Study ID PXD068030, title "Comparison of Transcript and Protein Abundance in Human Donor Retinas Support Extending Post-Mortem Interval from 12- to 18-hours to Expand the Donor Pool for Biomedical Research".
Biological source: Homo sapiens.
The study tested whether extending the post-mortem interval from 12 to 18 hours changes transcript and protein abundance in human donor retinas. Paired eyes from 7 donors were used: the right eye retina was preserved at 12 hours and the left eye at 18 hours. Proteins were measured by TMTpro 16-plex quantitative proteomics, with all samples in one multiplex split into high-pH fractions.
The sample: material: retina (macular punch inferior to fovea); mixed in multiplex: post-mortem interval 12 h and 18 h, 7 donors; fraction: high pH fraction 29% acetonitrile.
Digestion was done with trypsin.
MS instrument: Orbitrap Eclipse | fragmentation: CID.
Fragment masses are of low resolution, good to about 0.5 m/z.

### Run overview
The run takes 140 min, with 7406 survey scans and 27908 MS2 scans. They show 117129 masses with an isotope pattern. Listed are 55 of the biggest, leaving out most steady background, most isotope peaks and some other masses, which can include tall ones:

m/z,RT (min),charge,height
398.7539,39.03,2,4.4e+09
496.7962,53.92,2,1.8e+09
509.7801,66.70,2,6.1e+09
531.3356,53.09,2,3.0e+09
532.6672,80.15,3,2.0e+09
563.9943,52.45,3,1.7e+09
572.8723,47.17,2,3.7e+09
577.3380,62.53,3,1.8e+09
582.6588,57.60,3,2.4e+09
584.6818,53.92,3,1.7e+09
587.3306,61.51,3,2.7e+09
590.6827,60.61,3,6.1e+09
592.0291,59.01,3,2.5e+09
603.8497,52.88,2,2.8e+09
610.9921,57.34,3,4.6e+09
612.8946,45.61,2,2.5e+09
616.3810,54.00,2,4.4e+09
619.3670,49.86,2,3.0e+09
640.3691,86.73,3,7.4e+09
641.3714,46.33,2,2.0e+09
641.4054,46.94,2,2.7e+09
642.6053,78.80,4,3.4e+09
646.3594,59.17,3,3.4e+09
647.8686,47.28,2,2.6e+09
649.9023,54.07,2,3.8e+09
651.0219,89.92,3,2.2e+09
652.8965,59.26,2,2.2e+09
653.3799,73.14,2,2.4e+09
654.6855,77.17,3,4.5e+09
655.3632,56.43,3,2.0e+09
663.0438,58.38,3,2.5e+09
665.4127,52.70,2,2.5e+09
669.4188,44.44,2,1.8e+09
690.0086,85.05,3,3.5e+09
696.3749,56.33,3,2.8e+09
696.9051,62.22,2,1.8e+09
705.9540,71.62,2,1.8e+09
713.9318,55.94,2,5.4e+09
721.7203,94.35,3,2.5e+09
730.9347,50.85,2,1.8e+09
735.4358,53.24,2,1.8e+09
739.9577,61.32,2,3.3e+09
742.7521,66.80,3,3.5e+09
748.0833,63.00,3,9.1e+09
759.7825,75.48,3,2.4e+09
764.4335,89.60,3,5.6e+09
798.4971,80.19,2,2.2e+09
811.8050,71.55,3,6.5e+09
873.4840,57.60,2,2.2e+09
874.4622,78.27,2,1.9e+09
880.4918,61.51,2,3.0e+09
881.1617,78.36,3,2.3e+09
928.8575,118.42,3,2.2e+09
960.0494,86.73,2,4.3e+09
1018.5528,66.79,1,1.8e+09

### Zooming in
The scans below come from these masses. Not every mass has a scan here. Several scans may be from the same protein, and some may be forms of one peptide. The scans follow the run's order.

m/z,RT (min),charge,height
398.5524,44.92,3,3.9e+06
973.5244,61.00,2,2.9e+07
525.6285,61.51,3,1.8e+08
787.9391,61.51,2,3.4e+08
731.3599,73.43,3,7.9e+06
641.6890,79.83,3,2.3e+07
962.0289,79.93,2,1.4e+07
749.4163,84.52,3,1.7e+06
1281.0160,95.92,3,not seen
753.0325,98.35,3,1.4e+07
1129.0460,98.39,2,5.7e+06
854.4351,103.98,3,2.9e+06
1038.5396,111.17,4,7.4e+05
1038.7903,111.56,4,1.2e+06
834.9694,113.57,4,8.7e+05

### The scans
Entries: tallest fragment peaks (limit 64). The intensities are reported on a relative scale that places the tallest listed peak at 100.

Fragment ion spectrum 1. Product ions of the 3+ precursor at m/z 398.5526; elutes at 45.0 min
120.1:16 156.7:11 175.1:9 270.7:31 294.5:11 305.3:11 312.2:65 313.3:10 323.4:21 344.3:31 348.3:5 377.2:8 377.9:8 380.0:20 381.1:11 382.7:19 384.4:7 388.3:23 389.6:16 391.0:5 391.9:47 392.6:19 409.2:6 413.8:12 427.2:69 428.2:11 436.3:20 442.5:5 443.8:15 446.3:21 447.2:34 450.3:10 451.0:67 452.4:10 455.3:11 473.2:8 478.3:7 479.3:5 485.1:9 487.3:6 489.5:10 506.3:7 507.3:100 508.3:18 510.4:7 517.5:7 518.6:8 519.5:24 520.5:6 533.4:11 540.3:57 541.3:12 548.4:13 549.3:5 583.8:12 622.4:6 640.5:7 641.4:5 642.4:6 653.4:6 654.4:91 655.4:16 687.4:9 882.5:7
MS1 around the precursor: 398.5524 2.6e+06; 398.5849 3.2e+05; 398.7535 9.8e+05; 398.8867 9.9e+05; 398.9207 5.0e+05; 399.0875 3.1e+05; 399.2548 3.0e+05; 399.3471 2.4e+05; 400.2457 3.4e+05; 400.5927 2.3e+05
Peptide call: (+304.21)-MAFLDHR, probability 0.99
Source protein: Exportin-T (XPOT, O43592)
Annotation:
| m/z | ion |
|---|---|
| 507.3 | b2 |
| 654.4 | b3 |
| 427.2 | y3 |
| 312.2 | y2 |
| 540.3 | y4 |
| 270.7 | y4^2+ |
| 344.3 | y5^2+ |
| 436.3 | b1 |
| 380.0 | y6^2+ |
| 392.6 | p-H2O^3+ |
| 508.3 | b2 isotope |
| 655.4 | b3 isotope |
| 120.1 | imm F |
| 541.3 | y4 isotope |
| 156.7 | y2^2+ |
| 428.2 | y3 isotope |
| 175.1 | y1 |
| 687.4 | y5 |
| 384.4 | b4^2+ |
| 882.5 | b5 |
| 510.4 | b6^2+ |
| 409.2 | y3-H2O |

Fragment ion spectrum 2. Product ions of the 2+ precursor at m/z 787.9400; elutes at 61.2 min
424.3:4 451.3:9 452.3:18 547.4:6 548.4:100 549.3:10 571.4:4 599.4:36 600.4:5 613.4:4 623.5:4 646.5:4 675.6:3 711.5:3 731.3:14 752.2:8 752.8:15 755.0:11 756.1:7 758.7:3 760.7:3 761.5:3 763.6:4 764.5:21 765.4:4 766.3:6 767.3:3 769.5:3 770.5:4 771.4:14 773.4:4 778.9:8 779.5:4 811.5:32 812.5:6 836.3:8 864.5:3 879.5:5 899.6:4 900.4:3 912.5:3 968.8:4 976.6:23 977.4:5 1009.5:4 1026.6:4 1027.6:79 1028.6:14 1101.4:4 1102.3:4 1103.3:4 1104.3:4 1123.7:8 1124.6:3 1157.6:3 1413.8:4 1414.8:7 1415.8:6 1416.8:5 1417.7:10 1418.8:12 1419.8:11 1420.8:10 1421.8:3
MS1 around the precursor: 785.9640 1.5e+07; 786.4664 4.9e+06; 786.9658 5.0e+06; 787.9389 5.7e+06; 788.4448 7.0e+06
Peptide call: (+304.21)-FFPDTDPK(+304.21), probability 0.99
Source protein: Recoverin (RCVRN, P35243)
Annotation:
| m/z | ion |
|---|---|
| 548.4 | y2 |
| 1027.6 | b6 |
| 599.4 | b2 |
| 811.5 | b4 |
| 976.6 | y6 |
| 764.5 | y4 |
| 452.3 | b1 |
| 1028.6 | b6 isotope |
| 549.3 | y2 isotope |
| 451.3 | y1 |
| 778.9 | p-H2O^2+ |
| 1123.7 | y7 |
| 812.5 | b4 isotope |
| 600.4 | b2 isotope |
| 977.4 | y6 isotope |
| 879.5 | y5 |
| 424.3 | a1 |
| 646.5 | y3-NH3 |
| 1009.5 | b6-H2O |
| 571.4 | a2 |
| 765.4 | y4 isotope |
| 912.5 | b5 |
| 1124.6 | b7 |

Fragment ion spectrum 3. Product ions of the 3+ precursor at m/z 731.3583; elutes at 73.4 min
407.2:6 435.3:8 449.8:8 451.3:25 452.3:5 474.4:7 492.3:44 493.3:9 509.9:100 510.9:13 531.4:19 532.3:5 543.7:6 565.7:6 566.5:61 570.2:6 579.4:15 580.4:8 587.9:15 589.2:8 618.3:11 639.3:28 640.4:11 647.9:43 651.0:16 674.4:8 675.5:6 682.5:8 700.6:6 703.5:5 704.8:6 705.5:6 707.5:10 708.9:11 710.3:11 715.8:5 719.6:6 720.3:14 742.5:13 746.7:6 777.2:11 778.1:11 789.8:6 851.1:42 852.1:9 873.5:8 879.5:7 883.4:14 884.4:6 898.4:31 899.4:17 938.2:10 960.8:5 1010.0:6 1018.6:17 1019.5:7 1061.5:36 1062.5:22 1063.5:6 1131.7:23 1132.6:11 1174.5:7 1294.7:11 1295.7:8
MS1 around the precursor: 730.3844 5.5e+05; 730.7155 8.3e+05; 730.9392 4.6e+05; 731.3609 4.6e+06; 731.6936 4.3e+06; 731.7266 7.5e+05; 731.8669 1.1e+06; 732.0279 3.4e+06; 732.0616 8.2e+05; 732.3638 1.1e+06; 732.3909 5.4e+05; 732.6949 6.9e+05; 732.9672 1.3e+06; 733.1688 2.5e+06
Peptide call: (+304.21)-QVWDNALYC(+57.02)VM(+15.99)GPYR, probability 0.99
Source protein: Synaptic vesicle glycoprotein 2B (SV2B, Q7L1I2)
Annotation:
| m/z | ion |
|---|---|
| 509.9 | b6^2+ |
| 566.5 | b7^2+ |
| 492.3 | y4 |
| 647.9 | b8^2+ |
| 851.1 | b11^2+ |
| 1061.5 | y8 |
| 898.4 | y7 |
| 639.3 | y5 |
| 1131.7 | b7 |
| 1062.5 | y8 isotope |
| 531.4 | y8^2+ |
| 1018.6 | b6 |
| 899.4 | y7 isotope |
| 587.9 | y9^2+ |
| 720.3 | y6-H2O |
| 1132.6 | b7 isotope |
| 1294.7 | b8 |
| 640.4 | y5 isotope |
| 493.3 | y4 isotope |
| 435.3 | y3 |
| 449.8 | y7^2+ |
| 1295.7 | b8 isotope |
| 1019.5 | b6 isotope |
| 1174.5 | y9 |
| 879.5 | b12^2+ |

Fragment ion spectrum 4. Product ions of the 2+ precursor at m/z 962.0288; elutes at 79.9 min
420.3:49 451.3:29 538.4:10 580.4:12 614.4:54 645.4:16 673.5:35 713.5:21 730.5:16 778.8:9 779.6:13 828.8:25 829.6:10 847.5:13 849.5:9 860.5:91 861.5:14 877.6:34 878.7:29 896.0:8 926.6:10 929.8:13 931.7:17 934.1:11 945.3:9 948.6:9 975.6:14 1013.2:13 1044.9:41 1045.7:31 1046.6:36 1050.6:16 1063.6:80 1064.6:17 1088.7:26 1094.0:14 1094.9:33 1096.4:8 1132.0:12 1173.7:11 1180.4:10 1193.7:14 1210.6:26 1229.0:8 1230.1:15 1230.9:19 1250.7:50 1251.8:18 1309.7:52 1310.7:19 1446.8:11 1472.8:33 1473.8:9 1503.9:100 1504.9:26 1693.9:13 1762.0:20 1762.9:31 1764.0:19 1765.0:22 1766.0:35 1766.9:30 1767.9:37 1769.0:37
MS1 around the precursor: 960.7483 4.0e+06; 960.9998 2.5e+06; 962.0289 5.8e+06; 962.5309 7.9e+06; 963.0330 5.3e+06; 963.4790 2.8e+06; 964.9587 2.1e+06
Peptide call: (+304.21)-DGPVGFADFVYK(+304.21), probability 0.99
Source protein: Exportin-T (XPOT, O43592)
Annotation:
| m/z | ion |
|---|---|
| 1503.9 | y11 |
| 860.5 | y4 |
| 1063.6 | b8 |
| 614.4 | y2 |
| 1309.7 | b10 |
| 1250.7 | y8 |
| 420.3 | b1 |
| 1046.6 | y6 |
| 673.5 | b4 |
| 877.6 | b6 |
| 1472.8 | b11 |
| 451.3 | y1 |
| 1210.6 | b9 |
| 1504.9 | y11 isotope |
| 713.5 | y3 |
| 1310.7 | b10 isotope |
| 1251.8 | y8 isotope |
| 1064.6 | b8 isotope |
| 730.5 | b5 |
| 645.4 | a4 |
| 1193.7 | y7 |
| 975.6 | y5 |
| 861.5 | y4 isotope |
| 1446.8 | y10 |
| 1473.8 | b11 isotope |
| 948.6 | b7 |

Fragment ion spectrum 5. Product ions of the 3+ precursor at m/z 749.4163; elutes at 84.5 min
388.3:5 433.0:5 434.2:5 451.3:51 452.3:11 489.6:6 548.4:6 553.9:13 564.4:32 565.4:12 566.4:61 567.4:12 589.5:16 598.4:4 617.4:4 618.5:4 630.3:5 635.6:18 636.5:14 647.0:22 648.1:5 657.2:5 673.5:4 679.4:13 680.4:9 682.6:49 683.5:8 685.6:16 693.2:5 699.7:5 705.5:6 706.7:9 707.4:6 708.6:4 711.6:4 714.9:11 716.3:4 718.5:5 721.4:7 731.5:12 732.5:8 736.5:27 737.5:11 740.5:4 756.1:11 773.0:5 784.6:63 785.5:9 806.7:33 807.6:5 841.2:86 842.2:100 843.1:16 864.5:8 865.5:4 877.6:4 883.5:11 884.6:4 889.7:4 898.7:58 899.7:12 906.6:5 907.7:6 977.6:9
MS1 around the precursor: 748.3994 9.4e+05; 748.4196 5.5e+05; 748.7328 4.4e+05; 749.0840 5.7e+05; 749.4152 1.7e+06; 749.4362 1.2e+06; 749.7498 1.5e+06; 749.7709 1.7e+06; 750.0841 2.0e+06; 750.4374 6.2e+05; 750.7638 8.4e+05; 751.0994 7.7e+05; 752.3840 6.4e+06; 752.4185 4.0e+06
Peptide call: (+304.21)-GAFGQVIEADAFGIDK(+304.21), probability 0.99
Source protein: Vascular endothelial growth factor receptor 2 (KDR, P35968)
Annotation:
| m/z | ion |
|---|---|
| 841.2 | b14^2+ |
| 784.6 | b13^2+ |
| 566.4 | y2 |
| 898.7 | b15^2+ |
| 451.3 | y1 |
| 682.6 | b11^2+ |
| 736.5 | y4 |
| 647.0 | b10^2+ |
| 635.6 | y9^2+ |
| 589.5 | b9^2+ |
| 553.9 | b8^2+ |
| 679.4 | y3 |
| 567.4 | y2 isotope |
| 756.1 | b12^2+ |
| 737.5 | y4 isotope |
| 883.5 | y5 |
| 452.3 | y1 isotope |
| 977.6 | b7 |
| 864.5 | b6 |
| 907.7 | y14^2+ |
| 548.4 | y2-H2O |
| 718.5 | y4-H2O |
| 884.6 | y5 isotope |

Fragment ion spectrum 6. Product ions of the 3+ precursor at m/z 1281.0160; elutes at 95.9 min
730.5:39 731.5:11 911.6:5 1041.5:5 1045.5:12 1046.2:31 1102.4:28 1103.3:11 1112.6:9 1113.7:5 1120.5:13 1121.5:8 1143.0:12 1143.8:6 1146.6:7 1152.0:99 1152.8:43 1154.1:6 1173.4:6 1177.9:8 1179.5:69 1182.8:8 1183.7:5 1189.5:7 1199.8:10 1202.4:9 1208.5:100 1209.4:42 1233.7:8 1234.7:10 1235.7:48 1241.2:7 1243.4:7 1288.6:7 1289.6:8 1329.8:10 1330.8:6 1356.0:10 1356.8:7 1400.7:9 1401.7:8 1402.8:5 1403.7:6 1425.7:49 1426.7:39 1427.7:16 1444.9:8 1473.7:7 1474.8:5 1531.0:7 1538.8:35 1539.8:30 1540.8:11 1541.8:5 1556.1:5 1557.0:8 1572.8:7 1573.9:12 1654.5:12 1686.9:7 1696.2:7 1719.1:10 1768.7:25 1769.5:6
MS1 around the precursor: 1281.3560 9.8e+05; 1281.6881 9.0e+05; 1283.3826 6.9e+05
Peptide call: (+304.21)-LQALPAGQVFN(+0.98)SSSGTQVLVIPSQDDHVLEVSVT, probability 0.50 or (+304.21)-LQALPAGQ(+0.98)VFNSSSGTQVLVIPSQDDHVLEVSVT, probability 0.20 or (+304.21)-LQALPAGQVFNSSSGTQ(+0.98)VLVIPSQDDHVLEVSVT, probability 0.15
The peaks do not settle the modification site.
Source protein: Trafficking protein particle complex subunit 10 (TRAPPC10, P48553), if the peptide is right
Annotation under the best match:
| m/z | ion |
|---|---|
| 1208.5 | b21^2+ |
| 1152.0 | b20^2+ |
| 1425.7 | y13 |
| 730.5 | b4 |
| 1426.7 | y13 isotope |
| 1538.8 | y14 |
| 1046.2 | b18^2+ |
| 1539.8 | y14 isotope |
| 1102.4 | b19^2+ |
| 1768.7 | b31^2+ |
| 1654.5 | b29^2+ |
| 731.5 | b4 isotope |
| 1719.1 | b30^2+ |
| 1329.8 | b10 |
| 1356.0 | b24-H2O^2+ |
| 1182.8 | b9 |
| 1444.9 | b11 |
| 1146.6 | y22-H2O^2+ |
| 1330.8 | b10 isotope |
| 1183.7 | b9 isotope |
| 1556.1 | y30^2+ |

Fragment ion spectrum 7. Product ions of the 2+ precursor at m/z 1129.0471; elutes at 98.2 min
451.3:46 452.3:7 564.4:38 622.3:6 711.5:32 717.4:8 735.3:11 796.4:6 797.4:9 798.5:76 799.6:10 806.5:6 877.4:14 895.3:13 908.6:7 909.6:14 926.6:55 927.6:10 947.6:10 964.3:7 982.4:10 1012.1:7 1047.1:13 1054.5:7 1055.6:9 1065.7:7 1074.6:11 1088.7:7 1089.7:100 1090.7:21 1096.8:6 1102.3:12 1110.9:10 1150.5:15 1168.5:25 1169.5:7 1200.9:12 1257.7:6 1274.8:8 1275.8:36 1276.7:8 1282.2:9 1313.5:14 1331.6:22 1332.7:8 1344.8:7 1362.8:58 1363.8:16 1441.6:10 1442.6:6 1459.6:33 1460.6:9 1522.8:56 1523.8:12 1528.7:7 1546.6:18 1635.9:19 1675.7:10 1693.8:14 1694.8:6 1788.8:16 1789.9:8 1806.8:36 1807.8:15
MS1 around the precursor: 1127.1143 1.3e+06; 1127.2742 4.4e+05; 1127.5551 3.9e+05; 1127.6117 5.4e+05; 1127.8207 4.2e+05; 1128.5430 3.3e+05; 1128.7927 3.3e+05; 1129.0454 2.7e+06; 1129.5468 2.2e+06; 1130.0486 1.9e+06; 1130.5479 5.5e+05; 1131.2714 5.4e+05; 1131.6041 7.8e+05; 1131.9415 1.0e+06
Peptide call: FSEEELC(+57.02)SWYQSFLK(+304.21), probability 0.99
Source protein: Recoverin (RCVRN, P35243)
Annotation:
| m/z | ion |
|---|---|
| 1089.7 | y6 |
| 798.5 | y4 |
| 1362.8 | y8 |
| 1522.8 | y9 |
| 926.6 | y5 |
| 451.3 | y1 |
| 564.4 | y2 |
| 1806.8 | b14 |
| 1275.8 | y7 |
| 1459.6 | b11 |
| 711.5 | y3 |
| 1168.5 | b9 |
| 1331.6 | b10 |
| 1090.7 | y6 isotope |
| 1635.9 | y10 |
| 1546.6 | b12 |
| 1788.8 | b14-H2O |
| 1363.8 | y8 isotope |
| 1807.8 | b14 isotope |
| 1150.5 | b9-H2O |
| 1693.8 | b13 |
| 1313.5 | b10-H2O |
| 877.4 | b7-H2O |
| 909.6 | y5-NH3 |
| 895.3 | b7 |
| 1523.8 | y9 isotope |
| 735.3 | b6 |
| 1441.6 | b11-H2O |
| 1675.7 | b13-H2O |
| 927.6 | y5 isotope |
| 947.6 | y12^2+ |
| 799.6 | y4 isotope |
| 982.4 | b8 |
| 1460.6 | b11 isotope |
| 1055.6 | y14^2+ |
| 717.4 | b6-H2O |
| 1332.7 | b10 isotope |
| 1276.7 | y7 isotope |
| 964.3 | b8-H2O |
| 1012.1 | y13^2+ |
| 452.3 | y1 isotope |
| 1169.5 | b9 isotope |
| 1344.8 | y8-H2O |
| 1528.7 | b12-H2O |
| 908.6 | y5-H2O |
| 1694.8 | b13 isotope |
| 622.3 | b5 |
| 1257.7 | y7-H2O |

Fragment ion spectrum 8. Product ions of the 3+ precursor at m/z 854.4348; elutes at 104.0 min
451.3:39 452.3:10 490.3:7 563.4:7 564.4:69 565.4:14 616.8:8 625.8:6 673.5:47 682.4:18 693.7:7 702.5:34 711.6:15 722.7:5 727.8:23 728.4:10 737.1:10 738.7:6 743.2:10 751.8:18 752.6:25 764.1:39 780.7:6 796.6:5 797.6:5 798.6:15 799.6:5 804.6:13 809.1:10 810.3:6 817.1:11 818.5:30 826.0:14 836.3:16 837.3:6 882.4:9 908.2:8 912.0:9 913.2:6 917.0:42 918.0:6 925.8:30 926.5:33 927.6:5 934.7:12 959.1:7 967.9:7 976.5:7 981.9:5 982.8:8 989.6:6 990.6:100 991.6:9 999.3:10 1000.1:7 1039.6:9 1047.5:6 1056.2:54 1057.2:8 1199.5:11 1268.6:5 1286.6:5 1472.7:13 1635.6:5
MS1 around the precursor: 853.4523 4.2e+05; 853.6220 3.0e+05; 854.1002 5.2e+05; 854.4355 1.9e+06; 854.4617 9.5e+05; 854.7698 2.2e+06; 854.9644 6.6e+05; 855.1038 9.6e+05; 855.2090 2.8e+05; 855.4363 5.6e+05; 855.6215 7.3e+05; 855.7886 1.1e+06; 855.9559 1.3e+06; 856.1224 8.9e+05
Relative to scan 7, the neutral mass is about 304.20 Da heavier. Recurring here: that scan's y1, y2, y3 and y4. Moved by the same mass: that scan's b6 to 1039.6, b7 to 1199.5, b8 to 1286.6, b9 to 1472.7, b10 to 1635.6.
Peptide call: (+304.21)-FSEEELC(+57.02)SWYQSFLK(+304.21), probability 0.99
Source protein: Recoverin (RCVRN, P35243)
Annotation:
| m/z | ion |
|---|---|
| 990.6 | b13-H2O^2+ |
| 564.4 | y2 |
| 1056.2 | b14^2+ |
| 917.0 | b12-H2O^2+ |
| 451.3 | y1 |
| 926.5 | b5 or y5 |
| 925.8 | b12^2+ |
| 818.5 | y10^2+ or b10^2+ |
| 727.8 | b9-H2O^2+ |
| 798.6 | y4 |
| 711.6 | y3 |
| 565.4 | y2 isotope |
| 1472.7 | b9 |
| 1199.5 | b7 |
| 737.1 | b9^2+ |
| 882.4 | b11^2+ |
| 1039.6 | b6 |
| 799.6 | y4 isotope |
| 1268.6 | b8-H2O |
| 1635.6 | b10 |
| 1286.6 | b8 |

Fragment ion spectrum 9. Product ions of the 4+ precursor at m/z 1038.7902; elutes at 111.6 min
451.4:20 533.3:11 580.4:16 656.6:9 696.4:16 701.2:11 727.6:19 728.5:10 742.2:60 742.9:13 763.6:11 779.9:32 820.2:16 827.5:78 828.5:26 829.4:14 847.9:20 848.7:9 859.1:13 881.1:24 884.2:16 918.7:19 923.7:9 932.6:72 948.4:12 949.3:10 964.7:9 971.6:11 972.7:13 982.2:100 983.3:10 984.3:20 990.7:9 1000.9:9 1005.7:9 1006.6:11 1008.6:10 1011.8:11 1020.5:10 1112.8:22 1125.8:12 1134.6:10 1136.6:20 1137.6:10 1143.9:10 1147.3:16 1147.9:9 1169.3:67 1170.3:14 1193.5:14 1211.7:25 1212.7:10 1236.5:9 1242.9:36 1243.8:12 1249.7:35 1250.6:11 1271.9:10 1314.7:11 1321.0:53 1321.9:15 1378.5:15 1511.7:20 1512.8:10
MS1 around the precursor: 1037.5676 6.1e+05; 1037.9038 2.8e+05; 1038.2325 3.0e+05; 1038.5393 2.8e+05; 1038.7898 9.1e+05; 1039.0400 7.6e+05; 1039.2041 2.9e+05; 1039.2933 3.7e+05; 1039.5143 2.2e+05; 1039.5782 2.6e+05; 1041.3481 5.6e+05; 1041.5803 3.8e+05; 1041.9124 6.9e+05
Peptide call: (+304.21)-K(+304.21)LPGYTDAALQEAQEIFGVDFDYDEFEK(+304.21) as its M+1 isotope, probability 0.99
Source protein: Transcription elongation factor SPT6 (SUPT6H, Q7KZ85)
Annotation:
| m/z | ion |
|---|---|
| 1169.3 | b16^2+ |
| 1321.0 | b19^2+ |
| 1242.9 | b17^2+ |
| 1249.7 | y7 |
| 1112.8 | b15^2+ |
| 1511.7 | y9 |
| 451.4 | y1 |
| 984.3 | b13^2+ |
| 727.6 | y3 |
| 884.2 | b11^2+ |
| 580.4 | y2 |
| 820.2 | b10^2+ |
| 1378.5 | b20^2+ |
| 971.6 | y5 |
| 1250.6 | y7 isotope |
| 763.6 | b9^2+ |
| 728.5 | y3 isotope |
| 1512.8 | y9 isotope |
| 1134.6 | y6 |
| 964.7 | y13^2+ |

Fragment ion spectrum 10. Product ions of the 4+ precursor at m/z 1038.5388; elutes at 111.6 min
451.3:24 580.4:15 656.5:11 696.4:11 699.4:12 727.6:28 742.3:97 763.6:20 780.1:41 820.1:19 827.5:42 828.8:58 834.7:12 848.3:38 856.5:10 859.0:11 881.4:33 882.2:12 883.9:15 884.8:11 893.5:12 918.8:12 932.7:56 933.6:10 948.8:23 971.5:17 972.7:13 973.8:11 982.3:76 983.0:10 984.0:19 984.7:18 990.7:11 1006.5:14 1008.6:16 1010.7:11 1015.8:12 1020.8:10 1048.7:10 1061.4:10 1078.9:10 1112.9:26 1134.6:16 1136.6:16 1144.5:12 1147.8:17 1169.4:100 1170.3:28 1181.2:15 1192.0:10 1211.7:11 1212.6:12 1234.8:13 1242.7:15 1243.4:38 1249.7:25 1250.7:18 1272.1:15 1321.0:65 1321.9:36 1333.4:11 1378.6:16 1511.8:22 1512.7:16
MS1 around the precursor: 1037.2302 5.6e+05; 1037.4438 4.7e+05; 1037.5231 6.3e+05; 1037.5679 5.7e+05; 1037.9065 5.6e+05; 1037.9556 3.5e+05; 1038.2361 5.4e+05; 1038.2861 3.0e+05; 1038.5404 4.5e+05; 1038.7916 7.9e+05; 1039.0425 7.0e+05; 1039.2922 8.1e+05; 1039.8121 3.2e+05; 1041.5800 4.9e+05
Peptide call: (+304.21)-K(+304.21)LPGYTDAALQEAQEIFGVDFDYDEFEK(+304.21), probability 0.99
Source protein: Transcription elongation factor SPT6 (SUPT6H, Q7KZ85)
Annotation:
| m/z | ion |
|---|---|
| 1169.4 | b16^2+ |
| 1321.0 | b19^2+ |
| 727.6 | y3 |
| 1112.9 | b15^2+ |
| 1249.7 | y7 |
| 451.3 | y1 |
| 948.8 | b12^2+ |
| 1511.8 | y9 |
| 763.6 | b9^2+ |
| 820.1 | b10^2+ |
| 1250.7 | y7 isotope |
| 971.5 | y5 |
| 1512.7 | y9 isotope |
| 1378.6 | b20^2+ |
| 1134.6 | y6 |
| 1242.7 | b17^2+ |
| 580.4 | y2 |
| 972.7 | y5 isotope |
| 856.5 | y4 |

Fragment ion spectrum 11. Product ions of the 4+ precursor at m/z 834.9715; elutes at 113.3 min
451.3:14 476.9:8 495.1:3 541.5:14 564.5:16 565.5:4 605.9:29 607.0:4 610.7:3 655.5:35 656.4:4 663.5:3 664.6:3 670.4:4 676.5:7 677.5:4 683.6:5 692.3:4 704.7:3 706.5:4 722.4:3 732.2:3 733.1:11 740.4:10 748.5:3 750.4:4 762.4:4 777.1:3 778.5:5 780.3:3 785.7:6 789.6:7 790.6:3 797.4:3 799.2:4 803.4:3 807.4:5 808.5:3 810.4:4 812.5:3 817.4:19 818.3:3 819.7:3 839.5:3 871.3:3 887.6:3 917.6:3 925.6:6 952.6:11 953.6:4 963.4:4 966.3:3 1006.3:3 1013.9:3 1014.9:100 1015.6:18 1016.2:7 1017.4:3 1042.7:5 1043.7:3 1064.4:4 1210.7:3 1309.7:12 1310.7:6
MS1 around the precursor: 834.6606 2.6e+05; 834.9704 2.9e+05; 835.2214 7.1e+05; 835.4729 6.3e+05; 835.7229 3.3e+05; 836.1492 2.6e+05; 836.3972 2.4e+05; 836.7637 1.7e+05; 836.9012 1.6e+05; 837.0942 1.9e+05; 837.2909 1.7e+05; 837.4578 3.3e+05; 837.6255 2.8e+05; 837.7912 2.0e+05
Peptide call: (+304.21)-ELEYLEEVPPGNVLGIGGLQDFVLK(+304.21), probability 0.99
Source protein: Elongation factor-like GTPase 1 (EFL1, Q7Z2Z2)
Annotation:
| m/z | ion |
|---|---|
| 1014.9 | y17^2+ |
| 655.5 | b8^2+ |
| 605.9 | b7^2+ |
| 564.5 | y2 |
| 451.3 | y1 |
| 541.5 | b6^2+ |
| 1309.7 | b8 |
| 952.6 | b5 |
| 676.5 | b3 |
| 925.6 | y5 |
| 1310.7 | b8 isotope |
| 565.5 | y2 isotope |
| 953.6 | b5 isotope |
| 677.5 | b3 isotope |
| 839.5 | b4 |
| 966.3 | y16^2+ |
| 917.6 | y15^2+ |
| 663.5 | y3 |
| 1210.7 | b7 |

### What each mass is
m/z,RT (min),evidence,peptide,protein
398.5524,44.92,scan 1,(+304.21)-MAFLDHR,XPOT
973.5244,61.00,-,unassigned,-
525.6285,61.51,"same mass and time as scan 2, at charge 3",(+304.21)-FFPDTDPK(+304.21),RCVRN
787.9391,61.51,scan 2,(+304.21)-FFPDTDPK(+304.21),RCVRN
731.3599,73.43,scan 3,(+304.21)-QVWDNALYC(+57.02)VM(+15.99)GPYR,SV2B
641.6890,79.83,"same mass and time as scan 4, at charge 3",(+304.21)-DGPVGFADFVYK(+304.21),XPOT
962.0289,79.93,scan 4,(+304.21)-DGPVGFADFVYK(+304.21),XPOT
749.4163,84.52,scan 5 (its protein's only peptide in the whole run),(+304.21)-GAFGQVIEADAFGIDK(+304.21),KDR (rests on one peptide)
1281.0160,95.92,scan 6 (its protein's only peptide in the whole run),(+304.21)-LQALPAGQVFN(+0.98)SSSGTQVLVIPSQDDHVLEVSVT (only a guess),"TRAPPC10, if the peptide is right (rests on one peptide)"
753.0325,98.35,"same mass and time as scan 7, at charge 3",FSEEELC(+57.02)SWYQSFLK(+304.21),RCVRN
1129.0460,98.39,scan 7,FSEEELC(+57.02)SWYQSFLK(+304.21),RCVRN
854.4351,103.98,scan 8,(+304.21)-FSEEELC(+57.02)SWYQSFLK(+304.21),RCVRN
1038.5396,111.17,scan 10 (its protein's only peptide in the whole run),(+304.21)-K(+304.21)LPGYTDAALQEAQEIFGVDFDYDEFEK(+304.21),SUPT6H (rests on one peptide)
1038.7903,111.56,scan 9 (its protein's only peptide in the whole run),(+304.21)-K(+304.21)LPGYTDAALQEAQEIFGVDFDYDEFEK(+304.21) as its M+1 isotope,SUPT6H (rests on one peptide)
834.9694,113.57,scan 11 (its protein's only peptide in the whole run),(+304.21)-ELEYLEEVPPGNVLGIGGLQDFVLK(+304.21),EFL1 (rests on one peptide)

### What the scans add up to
- Scans 1 and 4: 2 peptides of Exportin-T (XPOT, O43592). These scans cover residues 525-531 and 860-871 of its 962 residues.
- Scans 2, 7 and 8: 2 peptides of Recoverin (RCVRN, P35243). These scans cover residues 23-37 and 56-63 of its 200 residues.